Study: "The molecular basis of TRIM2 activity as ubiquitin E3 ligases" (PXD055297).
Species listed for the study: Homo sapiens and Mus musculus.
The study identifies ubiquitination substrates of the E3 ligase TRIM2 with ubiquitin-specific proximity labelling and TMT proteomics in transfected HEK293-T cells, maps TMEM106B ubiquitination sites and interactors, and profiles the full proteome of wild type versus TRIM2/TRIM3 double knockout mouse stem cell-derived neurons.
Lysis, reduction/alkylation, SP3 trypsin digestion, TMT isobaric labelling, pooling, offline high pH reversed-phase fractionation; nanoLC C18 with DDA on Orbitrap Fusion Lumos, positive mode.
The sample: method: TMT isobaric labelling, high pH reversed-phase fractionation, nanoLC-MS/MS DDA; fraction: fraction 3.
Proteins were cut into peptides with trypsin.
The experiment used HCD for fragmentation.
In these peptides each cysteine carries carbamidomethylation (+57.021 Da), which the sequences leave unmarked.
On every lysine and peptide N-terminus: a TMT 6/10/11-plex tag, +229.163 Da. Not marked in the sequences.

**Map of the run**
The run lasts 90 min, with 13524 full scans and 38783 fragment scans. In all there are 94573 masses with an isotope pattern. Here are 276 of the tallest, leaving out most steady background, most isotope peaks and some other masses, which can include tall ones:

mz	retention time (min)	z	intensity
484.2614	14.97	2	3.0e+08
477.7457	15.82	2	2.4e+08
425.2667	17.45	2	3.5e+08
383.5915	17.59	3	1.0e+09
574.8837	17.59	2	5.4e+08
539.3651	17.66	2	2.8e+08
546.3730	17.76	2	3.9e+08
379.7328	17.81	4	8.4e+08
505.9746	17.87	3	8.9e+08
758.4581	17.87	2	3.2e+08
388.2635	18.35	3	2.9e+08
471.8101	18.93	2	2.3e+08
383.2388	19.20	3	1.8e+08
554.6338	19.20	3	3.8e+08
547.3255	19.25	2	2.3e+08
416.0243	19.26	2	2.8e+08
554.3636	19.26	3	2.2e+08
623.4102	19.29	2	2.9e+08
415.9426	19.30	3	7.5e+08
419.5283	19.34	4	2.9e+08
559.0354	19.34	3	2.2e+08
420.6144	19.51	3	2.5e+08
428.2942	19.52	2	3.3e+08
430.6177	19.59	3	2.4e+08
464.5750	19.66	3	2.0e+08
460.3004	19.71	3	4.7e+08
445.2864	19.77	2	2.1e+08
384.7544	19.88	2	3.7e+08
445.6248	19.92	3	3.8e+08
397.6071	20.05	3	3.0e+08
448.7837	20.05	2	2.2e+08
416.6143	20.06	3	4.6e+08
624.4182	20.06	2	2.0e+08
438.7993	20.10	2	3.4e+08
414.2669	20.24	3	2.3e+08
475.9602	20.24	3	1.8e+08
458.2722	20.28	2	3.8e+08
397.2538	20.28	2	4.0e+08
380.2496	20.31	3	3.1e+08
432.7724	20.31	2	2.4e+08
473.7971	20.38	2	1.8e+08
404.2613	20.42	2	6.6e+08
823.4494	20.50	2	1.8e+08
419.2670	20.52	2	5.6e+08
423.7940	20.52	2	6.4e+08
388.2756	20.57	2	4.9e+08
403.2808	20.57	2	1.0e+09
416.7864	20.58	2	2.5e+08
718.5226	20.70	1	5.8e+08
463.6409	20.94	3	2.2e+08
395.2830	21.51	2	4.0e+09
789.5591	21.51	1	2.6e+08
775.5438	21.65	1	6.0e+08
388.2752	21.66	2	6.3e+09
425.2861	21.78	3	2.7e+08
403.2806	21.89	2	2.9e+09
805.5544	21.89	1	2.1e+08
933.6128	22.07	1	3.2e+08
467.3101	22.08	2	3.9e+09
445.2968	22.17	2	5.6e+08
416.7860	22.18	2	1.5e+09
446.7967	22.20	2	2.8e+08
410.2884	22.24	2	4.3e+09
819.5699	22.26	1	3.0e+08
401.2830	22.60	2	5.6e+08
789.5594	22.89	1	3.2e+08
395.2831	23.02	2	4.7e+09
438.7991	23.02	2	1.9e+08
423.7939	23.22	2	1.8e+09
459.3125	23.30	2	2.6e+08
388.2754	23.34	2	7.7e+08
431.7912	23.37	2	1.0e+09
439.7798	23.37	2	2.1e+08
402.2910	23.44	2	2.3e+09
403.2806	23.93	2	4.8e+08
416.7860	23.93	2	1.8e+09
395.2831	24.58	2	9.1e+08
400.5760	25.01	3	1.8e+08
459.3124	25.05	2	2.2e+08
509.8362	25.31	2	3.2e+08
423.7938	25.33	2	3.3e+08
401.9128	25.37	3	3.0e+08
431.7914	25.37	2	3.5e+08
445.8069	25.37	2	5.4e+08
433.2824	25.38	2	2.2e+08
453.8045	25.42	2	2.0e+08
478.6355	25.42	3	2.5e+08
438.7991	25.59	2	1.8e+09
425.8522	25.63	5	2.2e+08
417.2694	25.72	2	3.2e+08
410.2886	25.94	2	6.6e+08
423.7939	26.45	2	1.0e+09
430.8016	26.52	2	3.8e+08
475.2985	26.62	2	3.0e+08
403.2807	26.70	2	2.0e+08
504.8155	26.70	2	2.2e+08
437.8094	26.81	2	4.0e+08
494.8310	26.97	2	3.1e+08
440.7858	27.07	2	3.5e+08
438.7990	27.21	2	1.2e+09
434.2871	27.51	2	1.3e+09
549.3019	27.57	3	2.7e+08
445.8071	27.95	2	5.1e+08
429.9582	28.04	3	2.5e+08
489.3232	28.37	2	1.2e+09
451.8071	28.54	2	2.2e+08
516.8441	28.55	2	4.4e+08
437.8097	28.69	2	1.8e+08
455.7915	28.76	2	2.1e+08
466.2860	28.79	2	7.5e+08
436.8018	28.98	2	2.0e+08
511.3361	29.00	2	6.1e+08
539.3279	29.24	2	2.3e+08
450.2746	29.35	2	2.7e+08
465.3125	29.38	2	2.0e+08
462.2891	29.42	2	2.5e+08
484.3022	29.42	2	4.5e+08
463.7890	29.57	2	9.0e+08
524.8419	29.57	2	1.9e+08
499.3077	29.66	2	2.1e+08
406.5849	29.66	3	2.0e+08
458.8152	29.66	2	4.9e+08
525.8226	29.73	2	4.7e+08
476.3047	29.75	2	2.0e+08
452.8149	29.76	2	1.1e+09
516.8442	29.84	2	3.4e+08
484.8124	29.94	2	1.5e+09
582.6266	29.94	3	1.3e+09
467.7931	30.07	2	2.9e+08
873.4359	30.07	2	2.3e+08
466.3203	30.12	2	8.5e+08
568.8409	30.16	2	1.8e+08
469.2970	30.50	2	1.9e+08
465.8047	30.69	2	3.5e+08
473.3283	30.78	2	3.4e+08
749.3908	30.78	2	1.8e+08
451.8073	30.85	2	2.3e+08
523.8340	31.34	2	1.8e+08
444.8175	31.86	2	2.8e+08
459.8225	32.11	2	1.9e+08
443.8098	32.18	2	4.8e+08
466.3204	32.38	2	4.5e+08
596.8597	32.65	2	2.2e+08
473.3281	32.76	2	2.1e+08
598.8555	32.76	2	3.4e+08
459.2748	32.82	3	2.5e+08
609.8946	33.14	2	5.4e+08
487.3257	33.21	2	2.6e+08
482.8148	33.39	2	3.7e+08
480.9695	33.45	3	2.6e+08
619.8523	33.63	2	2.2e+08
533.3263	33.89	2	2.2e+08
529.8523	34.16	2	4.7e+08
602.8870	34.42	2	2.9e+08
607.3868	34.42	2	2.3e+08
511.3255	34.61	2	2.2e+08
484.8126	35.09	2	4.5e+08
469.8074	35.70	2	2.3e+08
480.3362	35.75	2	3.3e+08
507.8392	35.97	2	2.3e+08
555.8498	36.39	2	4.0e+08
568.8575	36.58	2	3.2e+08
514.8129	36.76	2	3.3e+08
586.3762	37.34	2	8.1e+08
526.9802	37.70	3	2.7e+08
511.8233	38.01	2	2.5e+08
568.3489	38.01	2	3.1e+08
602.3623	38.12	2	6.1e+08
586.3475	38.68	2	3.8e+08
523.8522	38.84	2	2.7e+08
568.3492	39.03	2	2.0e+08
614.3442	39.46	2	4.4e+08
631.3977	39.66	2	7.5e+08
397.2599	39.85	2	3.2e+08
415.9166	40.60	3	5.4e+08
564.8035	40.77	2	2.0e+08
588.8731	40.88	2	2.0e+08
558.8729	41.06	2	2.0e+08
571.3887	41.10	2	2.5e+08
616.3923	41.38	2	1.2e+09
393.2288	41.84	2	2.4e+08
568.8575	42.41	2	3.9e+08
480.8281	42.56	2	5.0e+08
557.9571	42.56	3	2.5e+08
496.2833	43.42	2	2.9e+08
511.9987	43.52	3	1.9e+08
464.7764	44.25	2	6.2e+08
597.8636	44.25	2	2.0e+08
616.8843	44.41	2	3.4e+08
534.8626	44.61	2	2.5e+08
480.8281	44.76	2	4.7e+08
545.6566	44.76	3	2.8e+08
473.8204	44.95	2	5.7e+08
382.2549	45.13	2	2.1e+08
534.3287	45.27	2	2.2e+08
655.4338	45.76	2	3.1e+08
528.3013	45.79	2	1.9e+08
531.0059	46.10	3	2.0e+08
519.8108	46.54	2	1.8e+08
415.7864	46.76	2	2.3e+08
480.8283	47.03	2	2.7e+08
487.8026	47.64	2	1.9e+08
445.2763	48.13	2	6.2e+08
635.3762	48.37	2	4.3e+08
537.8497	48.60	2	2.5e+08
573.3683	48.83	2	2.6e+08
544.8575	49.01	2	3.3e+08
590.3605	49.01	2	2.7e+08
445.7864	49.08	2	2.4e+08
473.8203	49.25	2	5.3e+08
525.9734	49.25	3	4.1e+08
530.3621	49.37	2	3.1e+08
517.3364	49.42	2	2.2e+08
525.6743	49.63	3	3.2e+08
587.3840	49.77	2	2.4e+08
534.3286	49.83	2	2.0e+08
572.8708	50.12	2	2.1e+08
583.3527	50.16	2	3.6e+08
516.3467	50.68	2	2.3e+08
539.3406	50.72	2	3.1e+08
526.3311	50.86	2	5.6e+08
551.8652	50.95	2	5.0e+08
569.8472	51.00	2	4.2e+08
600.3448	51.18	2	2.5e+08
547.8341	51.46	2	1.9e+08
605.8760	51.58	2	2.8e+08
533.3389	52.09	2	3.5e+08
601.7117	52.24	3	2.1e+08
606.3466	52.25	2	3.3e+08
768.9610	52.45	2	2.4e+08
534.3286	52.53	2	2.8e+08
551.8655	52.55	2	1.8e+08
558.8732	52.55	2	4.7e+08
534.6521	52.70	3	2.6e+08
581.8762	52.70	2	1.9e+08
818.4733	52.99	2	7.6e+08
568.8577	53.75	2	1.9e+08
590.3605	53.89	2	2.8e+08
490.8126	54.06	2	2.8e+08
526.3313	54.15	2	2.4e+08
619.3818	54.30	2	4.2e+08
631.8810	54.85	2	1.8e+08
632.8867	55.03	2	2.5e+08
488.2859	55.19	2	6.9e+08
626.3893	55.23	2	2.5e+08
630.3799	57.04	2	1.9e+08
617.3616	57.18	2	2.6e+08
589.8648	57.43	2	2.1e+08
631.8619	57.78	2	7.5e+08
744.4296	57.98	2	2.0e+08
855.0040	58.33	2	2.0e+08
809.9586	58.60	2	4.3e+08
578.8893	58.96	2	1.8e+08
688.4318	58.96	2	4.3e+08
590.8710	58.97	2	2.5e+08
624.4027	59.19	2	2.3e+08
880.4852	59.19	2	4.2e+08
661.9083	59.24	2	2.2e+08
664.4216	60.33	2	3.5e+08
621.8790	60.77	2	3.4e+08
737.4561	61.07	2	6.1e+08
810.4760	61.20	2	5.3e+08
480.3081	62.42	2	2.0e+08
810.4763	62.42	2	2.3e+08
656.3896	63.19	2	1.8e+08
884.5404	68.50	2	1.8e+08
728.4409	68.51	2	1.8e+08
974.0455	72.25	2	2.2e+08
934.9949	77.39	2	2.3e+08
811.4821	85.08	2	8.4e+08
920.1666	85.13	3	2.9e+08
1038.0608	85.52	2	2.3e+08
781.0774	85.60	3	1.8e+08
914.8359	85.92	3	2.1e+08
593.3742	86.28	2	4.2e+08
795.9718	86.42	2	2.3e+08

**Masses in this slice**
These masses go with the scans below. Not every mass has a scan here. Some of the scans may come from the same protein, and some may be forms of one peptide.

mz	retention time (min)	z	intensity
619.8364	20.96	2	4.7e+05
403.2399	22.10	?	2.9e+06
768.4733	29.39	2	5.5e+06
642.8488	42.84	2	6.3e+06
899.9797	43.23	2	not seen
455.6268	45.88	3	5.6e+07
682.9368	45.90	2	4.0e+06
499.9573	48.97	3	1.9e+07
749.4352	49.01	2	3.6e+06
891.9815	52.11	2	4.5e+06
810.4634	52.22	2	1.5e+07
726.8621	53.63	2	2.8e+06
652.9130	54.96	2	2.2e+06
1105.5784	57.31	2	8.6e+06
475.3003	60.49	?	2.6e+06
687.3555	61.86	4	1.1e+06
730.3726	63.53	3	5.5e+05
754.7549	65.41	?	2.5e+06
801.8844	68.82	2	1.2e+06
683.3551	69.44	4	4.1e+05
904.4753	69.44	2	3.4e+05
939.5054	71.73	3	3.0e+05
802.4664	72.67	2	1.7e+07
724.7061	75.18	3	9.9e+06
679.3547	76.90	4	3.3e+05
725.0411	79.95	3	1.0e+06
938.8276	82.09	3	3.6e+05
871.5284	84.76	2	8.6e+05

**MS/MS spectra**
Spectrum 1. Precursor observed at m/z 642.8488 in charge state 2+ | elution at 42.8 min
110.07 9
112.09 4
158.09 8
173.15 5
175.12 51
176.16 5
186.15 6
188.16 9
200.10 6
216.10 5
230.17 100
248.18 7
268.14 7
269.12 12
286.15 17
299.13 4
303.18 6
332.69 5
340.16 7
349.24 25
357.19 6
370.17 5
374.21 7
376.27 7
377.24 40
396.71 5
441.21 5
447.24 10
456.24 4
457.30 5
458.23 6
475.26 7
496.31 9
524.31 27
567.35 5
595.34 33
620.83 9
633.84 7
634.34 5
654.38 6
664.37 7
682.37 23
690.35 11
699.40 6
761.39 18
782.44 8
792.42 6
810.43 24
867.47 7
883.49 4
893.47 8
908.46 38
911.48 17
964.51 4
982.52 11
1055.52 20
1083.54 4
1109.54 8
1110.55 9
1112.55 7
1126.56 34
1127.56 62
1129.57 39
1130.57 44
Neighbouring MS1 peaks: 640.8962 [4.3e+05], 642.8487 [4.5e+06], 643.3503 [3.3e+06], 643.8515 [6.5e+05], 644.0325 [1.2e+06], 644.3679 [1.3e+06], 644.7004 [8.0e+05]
Candidates:
* FFASQTAQR | 0.99
Fragment ions: 175.12 is y1; 303.18 is y2; 374.21 is y3; 475.26 is y4; 690.35 is y6; 761.39 is y7; 908.46 is y8; 377.24 is b1; 524.31 is b2; 595.34 is b3; 682.37 is b4; 810.43 is b5; 911.48 is b6; 982.52 is b7; 158.09 is y1-NH3; 286.15 is y2-NH3; 357.19 is y3-NH3; 458.23 is y4-NH3; 664.37 is b4-H2O; 792.42 is b5-H2O; 893.47 is b6-H2O; 964.51 is b7-H2O; 349.24 is a1; 496.31 is a2; 567.35 is a3; 654.38 is a4; 782.44 is a5; 883.49 is a6; 633.84 is precursor-H2O++; 634.34 is precursor-NH3++; 200.10 is AQ internal; 216.10 is SQ internal; 112.09 is Imm-R-NH3; 230.17 is intact tag

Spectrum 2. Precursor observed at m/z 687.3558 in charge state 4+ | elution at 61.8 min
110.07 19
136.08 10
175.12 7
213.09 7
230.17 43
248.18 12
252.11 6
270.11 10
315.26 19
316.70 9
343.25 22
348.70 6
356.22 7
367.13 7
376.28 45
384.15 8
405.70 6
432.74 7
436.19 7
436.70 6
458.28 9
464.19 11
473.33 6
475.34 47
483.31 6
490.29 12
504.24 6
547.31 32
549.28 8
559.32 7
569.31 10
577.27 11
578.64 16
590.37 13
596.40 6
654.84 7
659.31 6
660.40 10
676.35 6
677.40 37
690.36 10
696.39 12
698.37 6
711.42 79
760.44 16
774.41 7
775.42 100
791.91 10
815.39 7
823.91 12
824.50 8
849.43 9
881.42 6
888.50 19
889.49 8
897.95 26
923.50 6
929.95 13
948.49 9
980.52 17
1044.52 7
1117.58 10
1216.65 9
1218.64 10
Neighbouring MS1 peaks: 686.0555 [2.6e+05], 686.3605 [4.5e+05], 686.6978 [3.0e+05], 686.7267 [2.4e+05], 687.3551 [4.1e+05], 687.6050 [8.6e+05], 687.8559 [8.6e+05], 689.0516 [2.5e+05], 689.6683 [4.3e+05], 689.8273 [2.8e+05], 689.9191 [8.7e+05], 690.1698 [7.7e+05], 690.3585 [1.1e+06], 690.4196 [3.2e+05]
Candidates:
* IM[+15.9949]GLDLPDGGHLTHGYM[+15.9949]SDVK | 0.99
Fragment ions: 376.28 is y1; 475.34 is y2; 590.37 is y3; 677.40 is y4; 1044.52 is y7; 823.91 is y13++; 881.42 is y14++; 929.95 is y15++; 343.25 is b1; 490.29 is b2; 547.31 is b3; 660.40 is b4; 775.42 is b5; 888.50 is b6; 676.35 is b11++; 760.44 is y5-CH4SO; 923.50 is y6-CH4SO; 980.52 is y7-CH4SO; 1117.58 is y8-CH4SO; 791.91 is y13-CH4SO++; 849.43 is y14-CH4SO++; 897.95 is y15-CH4SO++; 483.31 is b3-CH4SO; 596.40 is b4-CH4SO; 711.42 is b5-CH4SO; 774.41 is b13-H2O++; 315.26 is a1; 213.09 is PD internal; 252.11 is GGH internal; 270.11 is PDG internal; 464.19 is PDGGH internal; 577.27 is PDGGHL internal; 110.07 is Imm-H; 136.08 is Imm-Y; 230.17 is intact tag

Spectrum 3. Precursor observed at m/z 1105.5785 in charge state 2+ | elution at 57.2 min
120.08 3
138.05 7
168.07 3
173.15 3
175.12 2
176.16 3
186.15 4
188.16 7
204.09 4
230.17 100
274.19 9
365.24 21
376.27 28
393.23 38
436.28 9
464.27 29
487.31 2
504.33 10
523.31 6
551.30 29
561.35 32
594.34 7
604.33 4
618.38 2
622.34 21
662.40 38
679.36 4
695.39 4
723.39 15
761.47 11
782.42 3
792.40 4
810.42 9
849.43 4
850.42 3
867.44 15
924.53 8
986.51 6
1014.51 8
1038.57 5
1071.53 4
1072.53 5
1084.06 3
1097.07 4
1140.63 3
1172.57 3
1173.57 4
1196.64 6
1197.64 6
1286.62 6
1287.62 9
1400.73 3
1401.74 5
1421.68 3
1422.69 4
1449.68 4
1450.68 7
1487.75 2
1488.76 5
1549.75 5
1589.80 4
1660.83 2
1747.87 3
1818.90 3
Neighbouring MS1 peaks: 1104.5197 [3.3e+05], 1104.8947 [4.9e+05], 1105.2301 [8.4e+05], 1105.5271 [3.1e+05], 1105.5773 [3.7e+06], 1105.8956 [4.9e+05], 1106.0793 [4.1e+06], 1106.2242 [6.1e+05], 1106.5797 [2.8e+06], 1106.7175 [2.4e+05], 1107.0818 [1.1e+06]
Candidates:
* YASATSGFGTNYVTGQK | 0.99
Fragment ions: 376.27 is y1; 504.33 is y2; 561.35 is y3; 662.40 is y4; 761.47 is y5; 924.53 is y6; 1038.57 is y7; 1196.64 is y9; 1400.73 is y11; 1487.75 is y12; 393.23 is b1; 464.27 is b2; 551.30 is b3; 622.34 is b4; 723.39 is b5; 810.42 is b6; 867.44 is b7; 1014.51 is b8; 1071.53 is b9; 1172.57 is b10; 1286.62 is b11; 1449.68 is b12; 487.31 is y2-NH3; 604.33 is b4-H2O; 792.40 is b6-H2O; 849.43 is b7-H2O; 365.24 is a1; 436.28 is a2; 523.31 is a3; 594.34 is a4; 695.39 is a5; 782.42 is a6; 986.51 is a8; 1421.68 is a12; 1097.07 is precursor-NH3++; 120.08 is Imm-F; 230.17 is intact tag; 1072.53 is b9 iso1; 1173.57 is b10 iso1; 1197.64 is y9 iso1; 1287.62 is b11 iso1; 1422.69 is a12 iso1

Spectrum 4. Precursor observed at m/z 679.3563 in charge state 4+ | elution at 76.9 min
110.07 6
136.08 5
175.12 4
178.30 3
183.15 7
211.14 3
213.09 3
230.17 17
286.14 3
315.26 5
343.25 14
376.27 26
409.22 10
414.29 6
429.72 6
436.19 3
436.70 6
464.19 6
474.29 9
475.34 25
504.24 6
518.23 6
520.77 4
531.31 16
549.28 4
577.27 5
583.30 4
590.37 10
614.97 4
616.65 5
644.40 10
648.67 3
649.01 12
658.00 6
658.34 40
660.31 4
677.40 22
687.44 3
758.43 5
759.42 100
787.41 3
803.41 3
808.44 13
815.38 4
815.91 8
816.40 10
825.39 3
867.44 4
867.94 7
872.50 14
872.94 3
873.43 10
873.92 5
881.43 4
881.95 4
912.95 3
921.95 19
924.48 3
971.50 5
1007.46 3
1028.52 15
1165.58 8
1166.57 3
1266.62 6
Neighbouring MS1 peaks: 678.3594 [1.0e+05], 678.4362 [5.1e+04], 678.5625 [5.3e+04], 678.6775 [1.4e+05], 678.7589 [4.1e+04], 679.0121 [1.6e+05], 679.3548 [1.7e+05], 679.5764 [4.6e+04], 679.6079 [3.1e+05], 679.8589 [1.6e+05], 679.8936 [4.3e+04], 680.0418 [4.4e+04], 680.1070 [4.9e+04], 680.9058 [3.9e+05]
Against scan 2, the neutral mass is about 32.00 Da lighter. The peaks in common include scan 2's b1, y1, y2, y3 and y4.
Candidates:
* IMGLDLPDGGHLTHGYMSDVK | 0.99
Fragment ions: 376.27 is y1; 475.34 is y2; 590.37 is y3; 677.40 is y4; 808.44 is y5; 971.50 is y6; 1028.52 is y7; 1165.58 is y8; 583.30 is y8++; 1266.62 is y9; 787.41 is y12++; 815.91 is y13++; 921.95 is y15++; 614.97 is y15+++; 343.25 is b1; 474.29 is b2; 531.31 is b3; 644.40 is b4; 759.42 is b5; 872.50 is b6; 912.95 is y15-H2O++; 315.26 is a1; 183.15 is LP-CO internal; 211.14 is LP internal; 213.09 is PD internal; 286.14 is GLD internal; 409.22 is GHLT internal; 464.19 is PDGGH internal; 577.27 is PDGGHL internal; 110.07 is Imm-H; 136.08 is Imm-Y; 230.17 is intact tag

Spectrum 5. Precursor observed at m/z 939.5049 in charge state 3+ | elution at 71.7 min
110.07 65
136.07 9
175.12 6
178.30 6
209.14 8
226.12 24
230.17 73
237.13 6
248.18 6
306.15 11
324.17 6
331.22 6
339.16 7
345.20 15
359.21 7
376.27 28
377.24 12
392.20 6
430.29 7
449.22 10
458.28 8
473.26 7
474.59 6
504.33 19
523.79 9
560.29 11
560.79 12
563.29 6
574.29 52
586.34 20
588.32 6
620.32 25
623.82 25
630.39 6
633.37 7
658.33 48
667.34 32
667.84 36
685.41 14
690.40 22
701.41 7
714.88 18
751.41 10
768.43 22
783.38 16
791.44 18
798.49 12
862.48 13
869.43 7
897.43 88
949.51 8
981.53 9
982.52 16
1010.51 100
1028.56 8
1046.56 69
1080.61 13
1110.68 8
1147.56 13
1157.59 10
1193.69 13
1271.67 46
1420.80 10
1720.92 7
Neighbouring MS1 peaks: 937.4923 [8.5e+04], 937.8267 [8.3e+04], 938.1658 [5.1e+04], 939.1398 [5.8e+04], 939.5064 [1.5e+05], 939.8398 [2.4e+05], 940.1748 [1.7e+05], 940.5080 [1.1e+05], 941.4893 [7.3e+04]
Candidates:
* ENFYNIHVSLVPQPSATGEQK | 0.99
Fragment ions: 376.27 is y1; 504.33 is y2; 633.37 is y3; 690.40 is y4; 791.44 is y5; 862.48 is y6; 949.51 is y7; 1046.56 is y8; 523.79 is y8++; 1271.67 is y10; 359.21 is b1; 473.26 is b2; 620.32 is b3; 783.38 is b4; 897.43 is b5; 1010.51 is b6; 1147.56 is b7; 574.29 is b7++; 623.82 is b8++; 667.34 is b9++; 1028.56 is y8-H2O; 1157.59 is y9-NH3; 658.33 is b9-H2O++; 714.88 is b10-H2O++; 331.22 is a1; 869.43 is a5; 982.52 is a6; 209.14 is HV-CO internal; 226.12 is PQ internal; 237.13 is HV internal; 306.15 is HVS-H2O internal; 324.17 is HVS internal; 110.07 is Imm-H; 136.07 is Imm-Y; 230.17 is intact tag; 667.84 is b9++ iso1

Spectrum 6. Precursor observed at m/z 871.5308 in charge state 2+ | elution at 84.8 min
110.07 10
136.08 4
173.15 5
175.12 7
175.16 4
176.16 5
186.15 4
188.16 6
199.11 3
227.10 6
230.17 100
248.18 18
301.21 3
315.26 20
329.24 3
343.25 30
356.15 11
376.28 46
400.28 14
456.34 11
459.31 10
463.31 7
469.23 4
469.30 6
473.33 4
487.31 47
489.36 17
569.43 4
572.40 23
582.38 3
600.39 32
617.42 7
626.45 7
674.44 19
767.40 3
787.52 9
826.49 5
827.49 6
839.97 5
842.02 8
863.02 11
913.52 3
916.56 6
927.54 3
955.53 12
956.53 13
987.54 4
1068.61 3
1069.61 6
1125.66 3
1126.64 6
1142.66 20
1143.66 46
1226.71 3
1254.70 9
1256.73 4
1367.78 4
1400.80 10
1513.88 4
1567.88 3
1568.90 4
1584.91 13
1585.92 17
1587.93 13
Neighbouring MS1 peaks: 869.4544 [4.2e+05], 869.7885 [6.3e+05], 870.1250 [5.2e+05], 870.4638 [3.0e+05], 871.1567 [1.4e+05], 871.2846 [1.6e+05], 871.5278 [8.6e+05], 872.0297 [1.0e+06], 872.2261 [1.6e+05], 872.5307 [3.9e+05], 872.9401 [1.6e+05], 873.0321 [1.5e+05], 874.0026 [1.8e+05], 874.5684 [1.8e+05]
Candidates:
* LGSLPEEIGQLK | 0.99
Fragment ions: 376.28 is y1; 489.36 is y2; 617.42 is y3; 674.44 is y4; 787.52 is y5; 916.56 is y6; 1142.66 is y8; 343.25 is b1; 400.28 is b2; 487.31 is b3; 600.39 is b4; 826.49 is b6; 955.53 is b7; 1068.61 is b8; 469.30 is b3-H2O; 582.38 is b4-H2O; 315.26 is a1; 459.31 is a3; 572.40 is a4; 927.54 is a7; 199.11 is PE-CO internal; 227.10 is PE internal; 356.15 is PEE internal; 469.23 is LPEE internal; 230.17 is intact tag; 956.53 is b7 iso1

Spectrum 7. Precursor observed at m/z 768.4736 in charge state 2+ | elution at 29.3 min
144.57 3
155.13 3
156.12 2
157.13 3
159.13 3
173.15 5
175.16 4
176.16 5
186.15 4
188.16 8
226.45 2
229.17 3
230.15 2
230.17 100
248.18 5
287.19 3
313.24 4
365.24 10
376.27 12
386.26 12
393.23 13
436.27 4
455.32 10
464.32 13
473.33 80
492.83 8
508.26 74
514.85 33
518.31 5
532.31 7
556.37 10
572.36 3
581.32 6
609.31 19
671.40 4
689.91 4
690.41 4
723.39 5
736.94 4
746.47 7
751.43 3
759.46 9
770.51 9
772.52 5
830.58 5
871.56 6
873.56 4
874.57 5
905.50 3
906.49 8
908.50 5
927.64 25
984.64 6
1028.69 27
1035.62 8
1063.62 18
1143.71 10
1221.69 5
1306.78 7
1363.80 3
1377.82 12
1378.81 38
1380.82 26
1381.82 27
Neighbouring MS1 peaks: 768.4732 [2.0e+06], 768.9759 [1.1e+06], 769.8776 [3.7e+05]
Candidates:
* YDTPKPK | 0.99
Fragment ions: 376.27 is y1; 473.33 is y2; 927.64 is y4; 464.32 is y4++; 1028.69 is y5; 514.85 is y5++; 1143.71 is y6; 572.36 is y6++; 393.23 is b1; 508.26 is b2; 609.31 is b3; 1063.62 is b5; 532.31 is b5++; 455.32 is y2-H2O; 365.24 is a1; 581.32 is a3; 1035.62 is a5; 759.46 is precursor-H2O++; 556.37 is TPK internal; 230.17 is intact tag

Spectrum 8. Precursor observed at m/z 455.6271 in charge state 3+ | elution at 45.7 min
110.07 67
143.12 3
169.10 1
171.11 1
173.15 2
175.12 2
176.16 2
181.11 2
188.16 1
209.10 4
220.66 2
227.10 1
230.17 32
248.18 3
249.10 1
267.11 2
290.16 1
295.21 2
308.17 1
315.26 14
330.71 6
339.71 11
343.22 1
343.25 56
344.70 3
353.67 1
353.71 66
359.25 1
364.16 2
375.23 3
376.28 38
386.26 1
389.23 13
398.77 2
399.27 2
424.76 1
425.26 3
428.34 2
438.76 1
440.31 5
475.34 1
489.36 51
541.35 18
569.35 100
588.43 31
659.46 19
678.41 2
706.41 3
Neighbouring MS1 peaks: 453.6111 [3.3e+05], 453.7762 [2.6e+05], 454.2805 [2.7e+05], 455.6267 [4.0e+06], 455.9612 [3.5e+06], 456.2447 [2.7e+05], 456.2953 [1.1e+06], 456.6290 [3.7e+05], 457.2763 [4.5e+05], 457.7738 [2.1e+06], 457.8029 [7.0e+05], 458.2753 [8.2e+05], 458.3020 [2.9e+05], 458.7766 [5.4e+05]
Candidates:
* LSEFAVLK | 0.90
Fragment ions: 376.28 is y1; 489.36 is y2; 588.43 is y3; 659.46 is y4; 343.25 is b1; 359.25 is y1-NH3; 315.26 is a1; 230.17 is intact tag

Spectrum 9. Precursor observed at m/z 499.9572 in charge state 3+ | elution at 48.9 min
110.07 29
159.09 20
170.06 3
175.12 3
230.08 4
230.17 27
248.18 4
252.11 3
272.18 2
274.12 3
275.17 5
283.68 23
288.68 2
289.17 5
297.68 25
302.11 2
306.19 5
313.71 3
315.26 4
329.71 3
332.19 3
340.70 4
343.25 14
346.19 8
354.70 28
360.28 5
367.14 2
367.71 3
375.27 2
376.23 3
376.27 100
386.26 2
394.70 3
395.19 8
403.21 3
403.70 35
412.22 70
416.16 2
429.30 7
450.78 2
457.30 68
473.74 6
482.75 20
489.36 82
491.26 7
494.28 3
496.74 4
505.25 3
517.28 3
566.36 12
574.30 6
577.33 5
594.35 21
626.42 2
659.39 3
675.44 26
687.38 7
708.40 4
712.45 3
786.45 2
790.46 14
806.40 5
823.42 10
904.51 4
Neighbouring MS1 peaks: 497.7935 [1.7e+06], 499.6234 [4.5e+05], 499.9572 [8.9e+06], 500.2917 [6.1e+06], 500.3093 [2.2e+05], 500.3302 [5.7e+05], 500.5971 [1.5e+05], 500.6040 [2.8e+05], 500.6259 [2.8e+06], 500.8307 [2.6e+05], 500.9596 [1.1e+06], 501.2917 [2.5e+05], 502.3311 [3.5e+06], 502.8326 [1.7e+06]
Candidates:
* LNHNDWIK | 0.99
Fragment ions: 376.27 is y1; 489.36 is y2; 675.44 is y3; 790.46 is y4; 904.51 is y5; 343.25 is b1; 457.30 is b2; 594.35 is b3; 297.68 is b3++; 708.40 is b4; 354.70 is b4++; 823.42 is b5; 412.22 is b5++; 505.25 is b6++; 329.71 is y3-NH3++; 577.33 is b3-NH3; 288.68 is b3-H2O++; 289.17 is b3-NH3++; 346.19 is b4-NH3++; 806.40 is b5-NH3; 403.21 is b5-H2O++; 403.70 is b5-NH3++; 496.74 is b6-NH3++; 315.26 is a1; 429.30 is a2; 566.36 is a3; 494.28 is precursor-NH3+++; 230.08 is ND internal; 252.11 is NH internal; 274.12 is DW-CO internal; 302.11 is DW internal; 367.14 is HND internal; 416.16 is NDW internal; 110.07 is Imm-H; 159.09 is Imm-W; 230.17 is intact tag
Probably co-isolated: TADGIVSHLK, charge 3, m/z 500.30; its peaks: 517.28 is b3; 574.30 is b4; 626.42 is y3; 687.38 is b5; 786.45 is b6

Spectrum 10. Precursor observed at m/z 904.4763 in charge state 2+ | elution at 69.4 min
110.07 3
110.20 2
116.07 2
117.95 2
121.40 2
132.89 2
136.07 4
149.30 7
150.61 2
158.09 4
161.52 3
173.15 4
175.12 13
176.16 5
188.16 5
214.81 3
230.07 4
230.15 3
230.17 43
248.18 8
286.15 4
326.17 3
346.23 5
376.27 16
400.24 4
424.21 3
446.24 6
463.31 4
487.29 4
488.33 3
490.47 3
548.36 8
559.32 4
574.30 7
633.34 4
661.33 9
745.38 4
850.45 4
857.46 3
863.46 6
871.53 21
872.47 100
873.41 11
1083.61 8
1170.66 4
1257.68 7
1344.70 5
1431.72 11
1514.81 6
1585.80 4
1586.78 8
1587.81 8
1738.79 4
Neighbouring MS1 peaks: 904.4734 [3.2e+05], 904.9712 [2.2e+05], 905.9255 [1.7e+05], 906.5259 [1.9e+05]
Candidates:
* M[+15.9949]SSSSPDLLSAALGAR | 0.99
Fragment ions: 175.12 is y1; 487.29 is y5; 871.53 is y9; 1083.61 is y11; 1170.66 is y12; 1257.68 is y13; 1344.70 is y14; 1431.72 is y15; 158.09 is y1-NH3; 286.15 is y3-NH3; 400.24 is b2-CH4SO; 574.30 is b4-CH4SO; 661.33 is b5-CH4SO; 873.41 is b7-CH4SO; 872.47 is precursor-CH4SO++; 230.17 is intact tag

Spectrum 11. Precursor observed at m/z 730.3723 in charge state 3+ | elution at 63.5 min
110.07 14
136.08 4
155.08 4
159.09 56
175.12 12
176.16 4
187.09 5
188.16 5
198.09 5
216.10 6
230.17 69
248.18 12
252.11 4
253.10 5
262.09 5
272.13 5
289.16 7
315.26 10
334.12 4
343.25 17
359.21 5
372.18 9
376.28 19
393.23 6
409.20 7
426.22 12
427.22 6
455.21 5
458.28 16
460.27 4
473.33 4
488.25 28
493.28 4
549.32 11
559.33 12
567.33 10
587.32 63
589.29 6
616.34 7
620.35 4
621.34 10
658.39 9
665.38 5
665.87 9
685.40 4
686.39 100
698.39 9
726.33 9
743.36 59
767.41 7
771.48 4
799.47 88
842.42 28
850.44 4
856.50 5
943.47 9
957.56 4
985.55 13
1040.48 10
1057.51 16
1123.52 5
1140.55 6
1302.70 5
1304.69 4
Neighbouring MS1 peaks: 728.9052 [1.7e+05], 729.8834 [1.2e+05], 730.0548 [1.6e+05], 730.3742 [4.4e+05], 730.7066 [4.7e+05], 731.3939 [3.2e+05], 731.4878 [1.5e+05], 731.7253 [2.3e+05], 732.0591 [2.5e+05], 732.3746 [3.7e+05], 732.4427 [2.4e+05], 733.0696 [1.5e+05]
Candidates:
* EEVVLWM[+15.9949]NTVGPYHNR | 0.99
Fragment ions: 175.12 is y1; 289.16 is y2; 426.22 is y3; 589.29 is y4; 743.36 is y6; 372.18 is y6++; 842.42 is y7; 943.47 is y8; 1057.51 is y9; 359.21 is b1; 488.25 is b2; 587.32 is b3; 686.39 is b4; 799.47 is b5; 985.55 is b6; 272.13 is y2-NH3; 409.20 is y3-NH3; 726.33 is y6-NH3; 1040.48 is y9-NH3; 1140.55 is y10-CH4SO; 559.33 is a3; 658.39 is a4; 771.48 is a5; 957.56 is a6; 155.08 is GP internal; 198.09 is NT-H2O internal; 216.10 is NT internal; 252.11 is HN internal; 262.09 is M[+15.9949]N internal; 334.12 is WM[+15.9949] internal; 110.07 is Imm-H; 136.08 is Imm-Y; 159.09 is Imm-W; 230.17 is intact tag

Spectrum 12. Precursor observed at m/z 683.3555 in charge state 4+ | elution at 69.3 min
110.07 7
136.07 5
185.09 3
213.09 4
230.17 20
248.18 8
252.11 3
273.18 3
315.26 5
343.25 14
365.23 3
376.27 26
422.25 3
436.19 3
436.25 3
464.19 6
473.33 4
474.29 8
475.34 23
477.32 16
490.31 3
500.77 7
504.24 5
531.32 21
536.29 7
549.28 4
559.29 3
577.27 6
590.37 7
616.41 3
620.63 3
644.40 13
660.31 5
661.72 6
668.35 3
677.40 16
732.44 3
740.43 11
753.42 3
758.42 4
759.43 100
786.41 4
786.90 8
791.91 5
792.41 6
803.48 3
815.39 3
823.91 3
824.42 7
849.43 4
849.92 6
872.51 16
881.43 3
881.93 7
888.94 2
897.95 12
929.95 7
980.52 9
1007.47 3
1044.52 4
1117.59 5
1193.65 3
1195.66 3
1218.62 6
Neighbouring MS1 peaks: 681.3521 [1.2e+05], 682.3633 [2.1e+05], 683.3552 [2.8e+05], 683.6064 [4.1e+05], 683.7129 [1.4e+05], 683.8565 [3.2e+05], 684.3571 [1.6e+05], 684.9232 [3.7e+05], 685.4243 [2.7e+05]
Against scan 2, this peptide measures about 16.00 Da lighter. Shared peaks include that scan's y1, y2, y3, y4, y7, y13++, y14++ and y15++. Moved by the same mass: that scan's b2 to 474.29, b3 to 531.32, b4 to 644.40, b5 to 759.43, b6 to 872.51.
Candidates:
* IMGLDLPDGGHLTHGYM[+15.9949]SDVK | 0.99
Fragment ions: 376.27 is y1; 475.34 is y2; 590.37 is y3; 677.40 is y4; 1044.52 is y7; 823.91 is y13++; 881.43 is y14++; 929.95 is y15++; 343.25 is b1; 474.29 is b2; 531.32 is b3; 644.40 is b4; 759.43 is b5; 872.51 is b6; 668.35 is b11++; 980.52 is y7-CH4SO; 1117.59 is y8-CH4SO; 1218.62 is y9-CH4SO; 791.91 is y13-CH4SO++; 849.43 is y14-CH4SO++; 897.95 is y15-CH4SO++; 315.26 is a1; 185.09 is PD-CO internal; 213.09 is PD internal; 252.11 is GGH internal; 464.19 is PDGGH internal; 577.27 is PDGGHL internal; 110.07 is Imm-H; 136.07 is Imm-Y; 230.17 is intact tag; 792.41 is y13-CH4SO++ iso1; 849.92 is y14-CH4SO++ iso1

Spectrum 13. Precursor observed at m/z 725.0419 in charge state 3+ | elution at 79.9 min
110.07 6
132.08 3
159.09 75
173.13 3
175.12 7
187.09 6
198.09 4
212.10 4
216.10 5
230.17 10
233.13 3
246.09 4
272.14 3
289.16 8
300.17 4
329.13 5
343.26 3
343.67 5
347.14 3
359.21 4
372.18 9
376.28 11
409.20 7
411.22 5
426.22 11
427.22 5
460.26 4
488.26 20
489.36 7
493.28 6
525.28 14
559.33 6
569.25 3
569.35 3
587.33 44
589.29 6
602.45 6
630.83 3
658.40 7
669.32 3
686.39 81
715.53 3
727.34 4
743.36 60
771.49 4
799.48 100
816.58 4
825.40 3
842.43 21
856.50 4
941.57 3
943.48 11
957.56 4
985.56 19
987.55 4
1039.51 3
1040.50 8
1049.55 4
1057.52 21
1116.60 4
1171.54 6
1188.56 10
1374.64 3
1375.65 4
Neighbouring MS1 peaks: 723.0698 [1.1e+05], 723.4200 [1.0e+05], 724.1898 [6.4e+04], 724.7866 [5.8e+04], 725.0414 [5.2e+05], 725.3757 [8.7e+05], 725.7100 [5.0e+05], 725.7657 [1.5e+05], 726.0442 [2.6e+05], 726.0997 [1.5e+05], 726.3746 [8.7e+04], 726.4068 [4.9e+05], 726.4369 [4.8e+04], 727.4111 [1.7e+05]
Against scan 11, the neutral mass is about 15.99 Da lighter. The peaks in common include scan 11's y2, y3, y4, y6, y6++, y7, y8 and y9.
Candidates:
* EEVVLWMNTVGPYHNR | 0.99
Fragment ions: 175.12 is y1; 289.16 is y2; 426.22 is y3; 589.29 is y4; 343.67 is y5++; 743.36 is y6; 372.18 is y6++; 842.43 is y7; 943.48 is y8; 1057.52 is y9; 1188.56 is y10; 1374.64 is y11; 359.21 is b1; 488.26 is b2; 587.33 is b3; 686.39 is b4; 799.48 is b5; 985.56 is b6; 1116.60 is b7; 272.14 is y2-NH3; 409.20 is y3-NH3; 669.32 is y5-NH3; 825.40 is y7-NH3; 1039.51 is y9-H2O; 1040.50 is y9-NH3; 1171.54 is y10-NH3; 460.26 is a2; 559.33 is a3; 658.40 is a4; 771.49 is a5; 957.56 is a6; 198.09 is NT-H2O internal; 216.10 is NT internal; 246.09 is MN internal; 300.17 is LW internal; 329.13 is MNT-H2O internal; 347.14 is MNT internal; 110.07 is Imm-H; 159.09 is Imm-W; 230.17 is intact tag; 1375.65 is y11 iso1

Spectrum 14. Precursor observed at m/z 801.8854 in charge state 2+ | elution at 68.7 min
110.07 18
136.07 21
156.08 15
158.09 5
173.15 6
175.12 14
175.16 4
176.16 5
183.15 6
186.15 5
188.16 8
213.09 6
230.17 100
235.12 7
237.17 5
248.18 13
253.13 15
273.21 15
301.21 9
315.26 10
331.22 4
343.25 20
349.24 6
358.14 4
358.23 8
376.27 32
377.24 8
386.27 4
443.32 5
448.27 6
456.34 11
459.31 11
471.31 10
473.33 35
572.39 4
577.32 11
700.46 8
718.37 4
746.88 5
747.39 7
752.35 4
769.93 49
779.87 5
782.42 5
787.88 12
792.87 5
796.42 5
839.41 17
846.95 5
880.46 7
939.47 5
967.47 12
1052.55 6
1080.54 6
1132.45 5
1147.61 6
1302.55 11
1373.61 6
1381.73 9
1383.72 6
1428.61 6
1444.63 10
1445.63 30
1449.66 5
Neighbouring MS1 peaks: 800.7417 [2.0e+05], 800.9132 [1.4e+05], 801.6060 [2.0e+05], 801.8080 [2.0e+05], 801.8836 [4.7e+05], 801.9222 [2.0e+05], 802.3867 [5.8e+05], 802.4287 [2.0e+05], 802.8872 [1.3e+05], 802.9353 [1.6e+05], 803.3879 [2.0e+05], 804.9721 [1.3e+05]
Candidates: not identified

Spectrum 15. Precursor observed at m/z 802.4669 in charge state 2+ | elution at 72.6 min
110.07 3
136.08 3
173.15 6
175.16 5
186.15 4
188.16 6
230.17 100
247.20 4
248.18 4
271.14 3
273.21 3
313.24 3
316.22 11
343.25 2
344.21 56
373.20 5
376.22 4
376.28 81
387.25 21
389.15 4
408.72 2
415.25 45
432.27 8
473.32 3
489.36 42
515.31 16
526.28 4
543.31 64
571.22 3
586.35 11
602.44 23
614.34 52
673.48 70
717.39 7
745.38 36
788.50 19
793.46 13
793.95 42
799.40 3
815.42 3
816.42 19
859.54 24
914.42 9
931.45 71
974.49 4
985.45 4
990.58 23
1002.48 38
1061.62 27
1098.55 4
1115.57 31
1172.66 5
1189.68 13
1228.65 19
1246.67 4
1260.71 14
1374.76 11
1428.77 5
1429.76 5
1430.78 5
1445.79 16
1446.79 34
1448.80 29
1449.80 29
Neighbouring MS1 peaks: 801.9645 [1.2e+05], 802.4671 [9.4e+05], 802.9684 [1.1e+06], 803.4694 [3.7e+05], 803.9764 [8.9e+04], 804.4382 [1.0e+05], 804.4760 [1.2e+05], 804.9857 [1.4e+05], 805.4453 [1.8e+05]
Candidates:
* NAQAMADALLK | 0.99
Fragment ions: 376.28 is y1; 489.36 is y2; 602.44 is y3; 673.48 is y4; 788.50 is y5; 859.54 is y6; 990.58 is y7; 1061.62 is y8; 1189.68 is y9; 1260.71 is y10; 344.21 is b1; 415.25 is b2; 543.31 is b3; 614.34 is b4; 745.38 is b5; 816.42 is b6; 931.45 is b7; 1002.48 is b8; 1115.57 is b9; 1228.65 is b10; 1172.66 is y9-NH3; 526.28 is b3-NH3; 799.40 is b6-NH3; 914.42 is b7-NH3; 985.45 is b8-NH3; 1098.55 is b9-NH3; 316.22 is a1; 387.25 is a2; 515.31 is a3; 586.35 is a4; 717.39 is a5; 974.49 is a8; 793.46 is precursor-H2O++; 793.95 is precursor-NH3++; 271.14 is AQA internal; 389.15 is AMAD internal; 230.17 is intact tag

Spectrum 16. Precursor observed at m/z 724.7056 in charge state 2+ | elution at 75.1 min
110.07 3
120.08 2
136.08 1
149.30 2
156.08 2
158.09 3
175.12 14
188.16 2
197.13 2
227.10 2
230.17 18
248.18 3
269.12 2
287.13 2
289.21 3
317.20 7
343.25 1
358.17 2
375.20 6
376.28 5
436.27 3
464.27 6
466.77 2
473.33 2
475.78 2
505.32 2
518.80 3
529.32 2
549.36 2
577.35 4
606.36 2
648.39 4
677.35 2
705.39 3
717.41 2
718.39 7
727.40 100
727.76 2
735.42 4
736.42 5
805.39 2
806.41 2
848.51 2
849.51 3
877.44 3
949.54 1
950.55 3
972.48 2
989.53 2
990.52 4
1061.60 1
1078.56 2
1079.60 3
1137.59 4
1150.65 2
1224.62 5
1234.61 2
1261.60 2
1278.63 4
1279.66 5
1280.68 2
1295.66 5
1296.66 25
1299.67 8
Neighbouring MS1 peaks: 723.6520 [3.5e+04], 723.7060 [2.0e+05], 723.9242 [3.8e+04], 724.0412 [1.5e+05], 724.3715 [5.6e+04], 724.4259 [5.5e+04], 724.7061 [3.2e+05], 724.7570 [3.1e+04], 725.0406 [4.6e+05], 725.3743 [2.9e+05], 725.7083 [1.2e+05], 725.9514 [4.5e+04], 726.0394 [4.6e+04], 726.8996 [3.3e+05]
Candidates: no confident match

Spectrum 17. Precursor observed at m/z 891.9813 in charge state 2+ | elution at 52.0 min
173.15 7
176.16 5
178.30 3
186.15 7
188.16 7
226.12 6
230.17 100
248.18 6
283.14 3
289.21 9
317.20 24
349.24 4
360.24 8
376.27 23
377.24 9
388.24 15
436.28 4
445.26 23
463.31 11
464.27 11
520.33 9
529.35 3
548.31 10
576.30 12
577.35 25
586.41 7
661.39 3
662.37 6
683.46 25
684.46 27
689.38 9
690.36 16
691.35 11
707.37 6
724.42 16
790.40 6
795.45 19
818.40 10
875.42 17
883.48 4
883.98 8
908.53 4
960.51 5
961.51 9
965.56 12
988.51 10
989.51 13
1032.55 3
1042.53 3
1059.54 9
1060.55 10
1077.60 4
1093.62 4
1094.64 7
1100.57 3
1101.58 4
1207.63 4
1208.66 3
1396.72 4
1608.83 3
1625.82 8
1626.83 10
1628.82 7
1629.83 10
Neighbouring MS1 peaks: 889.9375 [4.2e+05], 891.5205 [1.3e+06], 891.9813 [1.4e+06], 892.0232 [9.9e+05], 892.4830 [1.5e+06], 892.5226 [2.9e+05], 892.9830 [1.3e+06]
Candidates:
* SAGMNQGLAFGGSK | 0.99
Fragment ions: 376.27 is y1; 463.31 is y2; 520.33 is y3; 577.35 is y4; 724.42 is y5; 795.45 is y6; 965.56 is y8; 1093.62 is y9; 317.20 is b1; 388.24 is b2; 445.26 is b3; 576.30 is b4; 818.40 is b6; 875.42 is b7; 988.51 is b8; 1059.54 is b9; 289.21 is a1; 360.24 is a2; 548.31 is a4; 790.40 is a6; 960.51 is a8; 230.17 is intact tag; 989.51 is b8 iso1; 1060.55 is b9 iso1

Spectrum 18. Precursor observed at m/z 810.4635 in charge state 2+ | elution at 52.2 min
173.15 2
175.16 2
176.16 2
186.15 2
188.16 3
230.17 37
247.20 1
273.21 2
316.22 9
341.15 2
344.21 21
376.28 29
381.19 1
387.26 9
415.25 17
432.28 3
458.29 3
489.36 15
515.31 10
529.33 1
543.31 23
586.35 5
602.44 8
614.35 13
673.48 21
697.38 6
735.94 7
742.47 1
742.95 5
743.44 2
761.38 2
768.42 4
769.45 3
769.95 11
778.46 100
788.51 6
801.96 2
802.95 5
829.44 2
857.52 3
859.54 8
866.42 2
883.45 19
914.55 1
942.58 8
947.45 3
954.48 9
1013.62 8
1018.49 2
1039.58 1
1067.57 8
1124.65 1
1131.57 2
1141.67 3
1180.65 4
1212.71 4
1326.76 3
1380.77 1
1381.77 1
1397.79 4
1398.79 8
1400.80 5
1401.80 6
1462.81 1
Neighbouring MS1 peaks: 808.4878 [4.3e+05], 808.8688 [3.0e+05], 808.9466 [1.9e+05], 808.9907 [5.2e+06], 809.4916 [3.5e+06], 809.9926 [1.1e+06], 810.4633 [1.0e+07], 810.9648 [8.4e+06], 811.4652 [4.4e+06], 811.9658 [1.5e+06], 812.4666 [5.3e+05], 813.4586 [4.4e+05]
Compared with scan 15, this peptide measures about 15.99 Da heavier. The peaks in common include that scan's b3, b4, y1, y2, y3, y4, y5 and y6. Moved by the same mass: that scan's b5 to 761.38, b7 to 947.45, b8 to 1018.49, b9 to 1131.57.
Candidates:
* NAQAM[+15.9949]ADALLK | 0.99
Fragment ions: 376.28 is y1; 489.36 is y2; 602.44 is y3; 673.48 is y4; 788.51 is y5; 859.54 is y6; 344.21 is b1; 415.25 is b2; 543.31 is b3; 614.35 is b4; 761.38 is b5; 947.45 is b7; 1018.49 is b8; 1131.57 is b9; 942.58 is y7-CH4SO; 1013.62 is y8-CH4SO; 1141.67 is y9-CH4SO; 1212.71 is y10-CH4SO; 697.38 is b5-CH4SO; 768.42 is b6-CH4SO; 883.45 is b7-CH4SO; 954.48 is b8-CH4SO; 1067.57 is b9-CH4SO; 1180.65 is b10-CH4SO; 316.22 is a1; 387.26 is a2; 515.31 is a3; 586.35 is a4; 778.46 is precursor-CH4SO++; 230.17 is intact tag

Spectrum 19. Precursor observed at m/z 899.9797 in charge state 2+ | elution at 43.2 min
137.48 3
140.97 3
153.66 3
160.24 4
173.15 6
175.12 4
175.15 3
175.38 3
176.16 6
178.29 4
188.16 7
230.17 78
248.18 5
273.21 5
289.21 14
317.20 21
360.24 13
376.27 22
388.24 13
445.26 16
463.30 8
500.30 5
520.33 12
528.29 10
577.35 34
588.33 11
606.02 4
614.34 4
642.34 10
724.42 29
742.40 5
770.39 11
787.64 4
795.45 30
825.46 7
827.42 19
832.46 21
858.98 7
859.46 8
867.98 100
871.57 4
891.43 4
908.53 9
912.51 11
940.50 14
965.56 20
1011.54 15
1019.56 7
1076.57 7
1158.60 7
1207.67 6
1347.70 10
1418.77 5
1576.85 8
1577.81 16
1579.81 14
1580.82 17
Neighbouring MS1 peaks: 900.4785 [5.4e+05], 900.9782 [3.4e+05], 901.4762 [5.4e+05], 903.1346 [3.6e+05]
Relative to scan 17, this peptide measures about 16.00 Da heavier. Shared peaks include that scan's b3, y1, y2, y3, y4, y5, y6 and y8.
Candidates:
* SAGM[+15.9949]NQGLAFGGSK | 0.99
Fragment ions: 376.27 is y1; 463.30 is y2; 520.33 is y3; 577.35 is y4; 724.42 is y5; 795.45 is y6; 965.56 is y8; 1207.67 is y10; 317.20 is b1; 388.24 is b2; 445.26 is b3; 528.29 is b4-CH4SO; 642.34 is b5-CH4SO; 770.39 is b6-CH4SO; 827.42 is b7-CH4SO; 940.50 is b8-CH4SO; 1011.54 is b9-CH4SO; 289.21 is a1; 360.24 is a2; 867.98 is precursor-CH4SO++; 230.17 is intact tag

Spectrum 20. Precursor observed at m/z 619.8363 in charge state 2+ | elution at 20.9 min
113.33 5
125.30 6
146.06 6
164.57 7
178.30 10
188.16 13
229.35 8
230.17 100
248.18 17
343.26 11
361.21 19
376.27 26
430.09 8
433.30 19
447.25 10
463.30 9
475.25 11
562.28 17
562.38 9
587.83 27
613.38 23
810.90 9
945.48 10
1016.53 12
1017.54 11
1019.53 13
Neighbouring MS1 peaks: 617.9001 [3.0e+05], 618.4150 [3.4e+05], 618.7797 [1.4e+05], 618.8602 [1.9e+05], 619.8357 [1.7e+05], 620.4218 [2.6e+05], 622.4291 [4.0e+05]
Candidates:
* MNSPM[+15.9949]GK | 0.98
Fragment ions: 376.27 is y1; 433.30 is y2; 361.21 is b1; 475.25 is b2; 562.28 is b3; 613.38 is y4-CH4SO; 447.25 is a2; 587.83 is precursor-CH4SO++; 230.17 is intact tag

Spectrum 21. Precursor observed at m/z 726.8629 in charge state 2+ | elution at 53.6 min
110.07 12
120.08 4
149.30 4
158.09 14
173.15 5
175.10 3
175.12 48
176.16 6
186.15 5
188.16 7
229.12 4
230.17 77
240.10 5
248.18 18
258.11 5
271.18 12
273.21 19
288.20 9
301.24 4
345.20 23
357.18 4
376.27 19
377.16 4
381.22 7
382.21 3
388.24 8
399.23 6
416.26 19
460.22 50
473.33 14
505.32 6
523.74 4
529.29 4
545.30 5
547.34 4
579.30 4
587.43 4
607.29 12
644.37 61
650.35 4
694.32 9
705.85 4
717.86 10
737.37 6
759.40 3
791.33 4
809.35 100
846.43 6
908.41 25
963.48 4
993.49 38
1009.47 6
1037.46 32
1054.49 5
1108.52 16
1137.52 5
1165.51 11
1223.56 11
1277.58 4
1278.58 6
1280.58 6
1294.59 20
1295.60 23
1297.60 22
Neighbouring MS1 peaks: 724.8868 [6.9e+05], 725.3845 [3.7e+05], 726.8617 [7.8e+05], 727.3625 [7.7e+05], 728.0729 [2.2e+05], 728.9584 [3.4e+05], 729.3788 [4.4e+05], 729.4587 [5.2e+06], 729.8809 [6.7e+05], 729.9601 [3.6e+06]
Candidates:
* DDFSDVEQLR | 0.99
Fragment ions: 175.12 is y1; 288.20 is y2; 416.26 is y3; 545.30 is y4; 644.37 is y5; 759.40 is y6; 846.43 is y7; 993.49 is y8; 1108.52 is y9; 345.20 is b1; 460.22 is b2; 607.29 is b3; 694.32 is b4; 809.35 is b5; 908.41 is b6; 1037.46 is b7; 1165.51 is b8; 158.09 is y1-NH3; 271.18 is y2-NH3; 399.23 is y3-NH3; 791.33 is b5-H2O; 579.30 is a3; 1009.47 is a7; 1137.52 is a8; 717.86 is precursor-H2O++; 229.12 is VE internal; 240.10 is EQ-H2O internal; 258.11 is EQ internal; 357.18 is VEQ internal; 120.08 is Imm-F; 230.17 is intact tag

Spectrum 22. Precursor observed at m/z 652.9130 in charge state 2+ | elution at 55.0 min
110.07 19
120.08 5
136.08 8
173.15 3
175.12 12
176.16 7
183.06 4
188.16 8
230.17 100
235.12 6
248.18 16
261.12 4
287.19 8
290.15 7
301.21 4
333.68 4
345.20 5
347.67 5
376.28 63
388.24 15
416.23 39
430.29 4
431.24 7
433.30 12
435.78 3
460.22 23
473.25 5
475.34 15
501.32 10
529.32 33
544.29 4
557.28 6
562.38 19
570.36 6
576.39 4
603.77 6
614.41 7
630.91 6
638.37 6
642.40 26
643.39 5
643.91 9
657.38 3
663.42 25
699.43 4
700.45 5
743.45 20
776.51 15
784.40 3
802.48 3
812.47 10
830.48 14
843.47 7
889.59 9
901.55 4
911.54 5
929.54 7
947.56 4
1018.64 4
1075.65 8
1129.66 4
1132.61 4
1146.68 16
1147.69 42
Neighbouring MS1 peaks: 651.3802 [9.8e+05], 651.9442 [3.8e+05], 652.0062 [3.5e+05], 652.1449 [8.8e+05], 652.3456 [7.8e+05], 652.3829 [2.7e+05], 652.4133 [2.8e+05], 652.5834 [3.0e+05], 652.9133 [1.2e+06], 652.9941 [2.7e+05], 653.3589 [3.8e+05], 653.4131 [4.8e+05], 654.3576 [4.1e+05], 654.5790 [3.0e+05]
Candidates:
* GELLTSVK | 0.99
Fragment ions: 376.28 is y1; 475.34 is y2; 562.38 is y3; 663.42 is y4; 776.51 is y5; 889.59 is y6; 1018.64 is y7; 287.19 is b1; 416.23 is b2; 529.32 is b3; 642.40 is b4; 743.45 is b5; 830.48 is b6; 929.54 is b7; 812.47 is b6-H2O; 911.54 is b7-H2O; 388.24 is a2; 501.32 is a3; 614.41 is a4; 643.91 is precursor-H2O++; 230.17 is intact tag

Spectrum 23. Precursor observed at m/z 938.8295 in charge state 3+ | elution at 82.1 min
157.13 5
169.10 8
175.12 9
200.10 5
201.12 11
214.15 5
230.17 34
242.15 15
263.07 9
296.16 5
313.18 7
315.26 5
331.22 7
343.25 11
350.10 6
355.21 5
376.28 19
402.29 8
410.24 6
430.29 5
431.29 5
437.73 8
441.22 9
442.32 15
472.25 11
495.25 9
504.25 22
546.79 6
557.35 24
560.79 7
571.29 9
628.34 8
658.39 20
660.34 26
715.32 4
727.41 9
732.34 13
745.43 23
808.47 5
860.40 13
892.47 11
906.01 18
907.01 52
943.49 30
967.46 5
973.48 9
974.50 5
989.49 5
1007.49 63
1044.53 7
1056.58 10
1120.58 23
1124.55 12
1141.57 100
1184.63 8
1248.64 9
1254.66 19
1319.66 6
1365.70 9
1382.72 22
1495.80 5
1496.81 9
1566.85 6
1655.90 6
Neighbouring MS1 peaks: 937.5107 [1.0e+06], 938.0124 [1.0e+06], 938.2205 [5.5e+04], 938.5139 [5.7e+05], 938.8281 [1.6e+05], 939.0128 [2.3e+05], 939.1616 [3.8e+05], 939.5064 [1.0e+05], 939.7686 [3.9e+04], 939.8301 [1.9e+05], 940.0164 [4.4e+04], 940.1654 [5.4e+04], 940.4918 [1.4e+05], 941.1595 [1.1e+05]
Candidates:
* LVDTSM[+15.9949]DIQAIQLPALQYQHER | 0.99
Fragment ions: 175.12 is y1; 441.22 is y3; 732.34 is y5; 860.40 is y6; 973.48 is y7; 1044.53 is y8; 1141.57 is y9; 571.29 is y9++; 1254.66 is y10; 1382.72 is y11; 1495.80 is y12; 1566.85 is y13; 343.25 is b1; 442.32 is b2; 557.35 is b3; 658.39 is b4; 745.43 is b5; 892.47 is b6; 1007.49 is b7; 1120.58 is b8; 1248.64 is b9; 1319.66 is b10; 715.32 is y5-NH3; 1124.55 is y9-NH3; 1365.70 is y11-NH3; 727.41 is b5-H2O; 943.49 is b7-CH4SO; 989.49 is b7-H2O; 1056.58 is b8-CH4SO; 1184.63 is b9-CH4SO; 1496.81 is b12-CH4SO; 1655.90 is b13-H2O; 315.26 is a1; 169.10 is PA internal; 200.10 is QA internal; 214.15 is IQ-CO internal; 242.15 is IQ internal; 263.07 is M[+15.9949]D internal; 313.18 is IQA internal; 350.10 is SM[+15.9949]D internal; 410.24 is QLPA internal; 230.17 is intact tag

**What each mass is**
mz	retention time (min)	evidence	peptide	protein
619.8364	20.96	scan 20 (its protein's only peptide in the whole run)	MNSPM[+15.9949]GK	St8sia1 (rests on one peptide)
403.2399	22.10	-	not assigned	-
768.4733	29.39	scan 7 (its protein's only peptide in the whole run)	YDTPKPK	Ssr2 (rests on one peptide)
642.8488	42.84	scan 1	FFASQTAQR	Igf2bp2
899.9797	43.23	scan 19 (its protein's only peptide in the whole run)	SAGM[+15.9949]NQGLAFGGSK	Dkk2 (rests on one peptide)
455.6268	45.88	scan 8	LSEFAVLK	Syne1
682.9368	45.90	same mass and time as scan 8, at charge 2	LSEFAVLK	Syne1
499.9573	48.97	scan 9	LNHNDWIK	Atp6v1c1
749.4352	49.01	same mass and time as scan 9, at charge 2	LNHNDWIK	Atp6v1c1
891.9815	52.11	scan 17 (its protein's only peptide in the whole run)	SAGMNQGLAFGGSK	Dkk2 (rests on one peptide)
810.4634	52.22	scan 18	NAQAM[+15.9949]ADALLK	Shmt2
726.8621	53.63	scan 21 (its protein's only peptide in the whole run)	DDFSDVEQLR	Ndfip2 (rests on one peptide)
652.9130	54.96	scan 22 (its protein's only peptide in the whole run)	GELLTSVK	Usp29 (rests on one peptide)
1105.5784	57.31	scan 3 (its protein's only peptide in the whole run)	YASATSGFGTNYVTGQK	Hsd17b7 (rests on one peptide)
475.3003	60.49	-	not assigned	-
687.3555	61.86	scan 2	IM[+15.9949]GLDLPDGGHLTHGYM[+15.9949]SDVK	Shmt2
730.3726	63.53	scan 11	EEVVLWM[+15.9949]NTVGPYHNR	Tm9sf3
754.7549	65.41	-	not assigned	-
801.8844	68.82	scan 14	not assigned	-
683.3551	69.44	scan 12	IMGLDLPDGGHLTHGYM[+15.9949]SDVK	Shmt2
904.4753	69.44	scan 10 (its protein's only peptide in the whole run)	M[+15.9949]SSSSPDLLSAALGAR	Map3k12 (rests on one peptide)
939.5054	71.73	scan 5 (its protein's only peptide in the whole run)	ENFYNIHVSLVPQPSATGEQK	Ctps2 (rests on one peptide)
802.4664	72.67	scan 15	NAQAMADALLK	Shmt2
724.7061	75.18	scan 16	not assigned	-
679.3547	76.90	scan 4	IMGLDLPDGGHLTHGYMSDVK	Shmt2
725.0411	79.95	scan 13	EEVVLWMNTVGPYHNR	Tm9sf3
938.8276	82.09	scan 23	LVDTSM[+15.9949]DIQAIQLPALQYQHER	Abca3
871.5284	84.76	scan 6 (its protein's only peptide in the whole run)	LGSLPEEIGQLK	Lrch1 (rests on one peptide)

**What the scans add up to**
- Scans 2, 4, 12, 15 and 18: 2 peptides of Serine hydroxymethyltransferase, mitochondrial (Shmt2, Q9CZN7). These scans cover residues 161-181 and 357-367 of its 504 residues.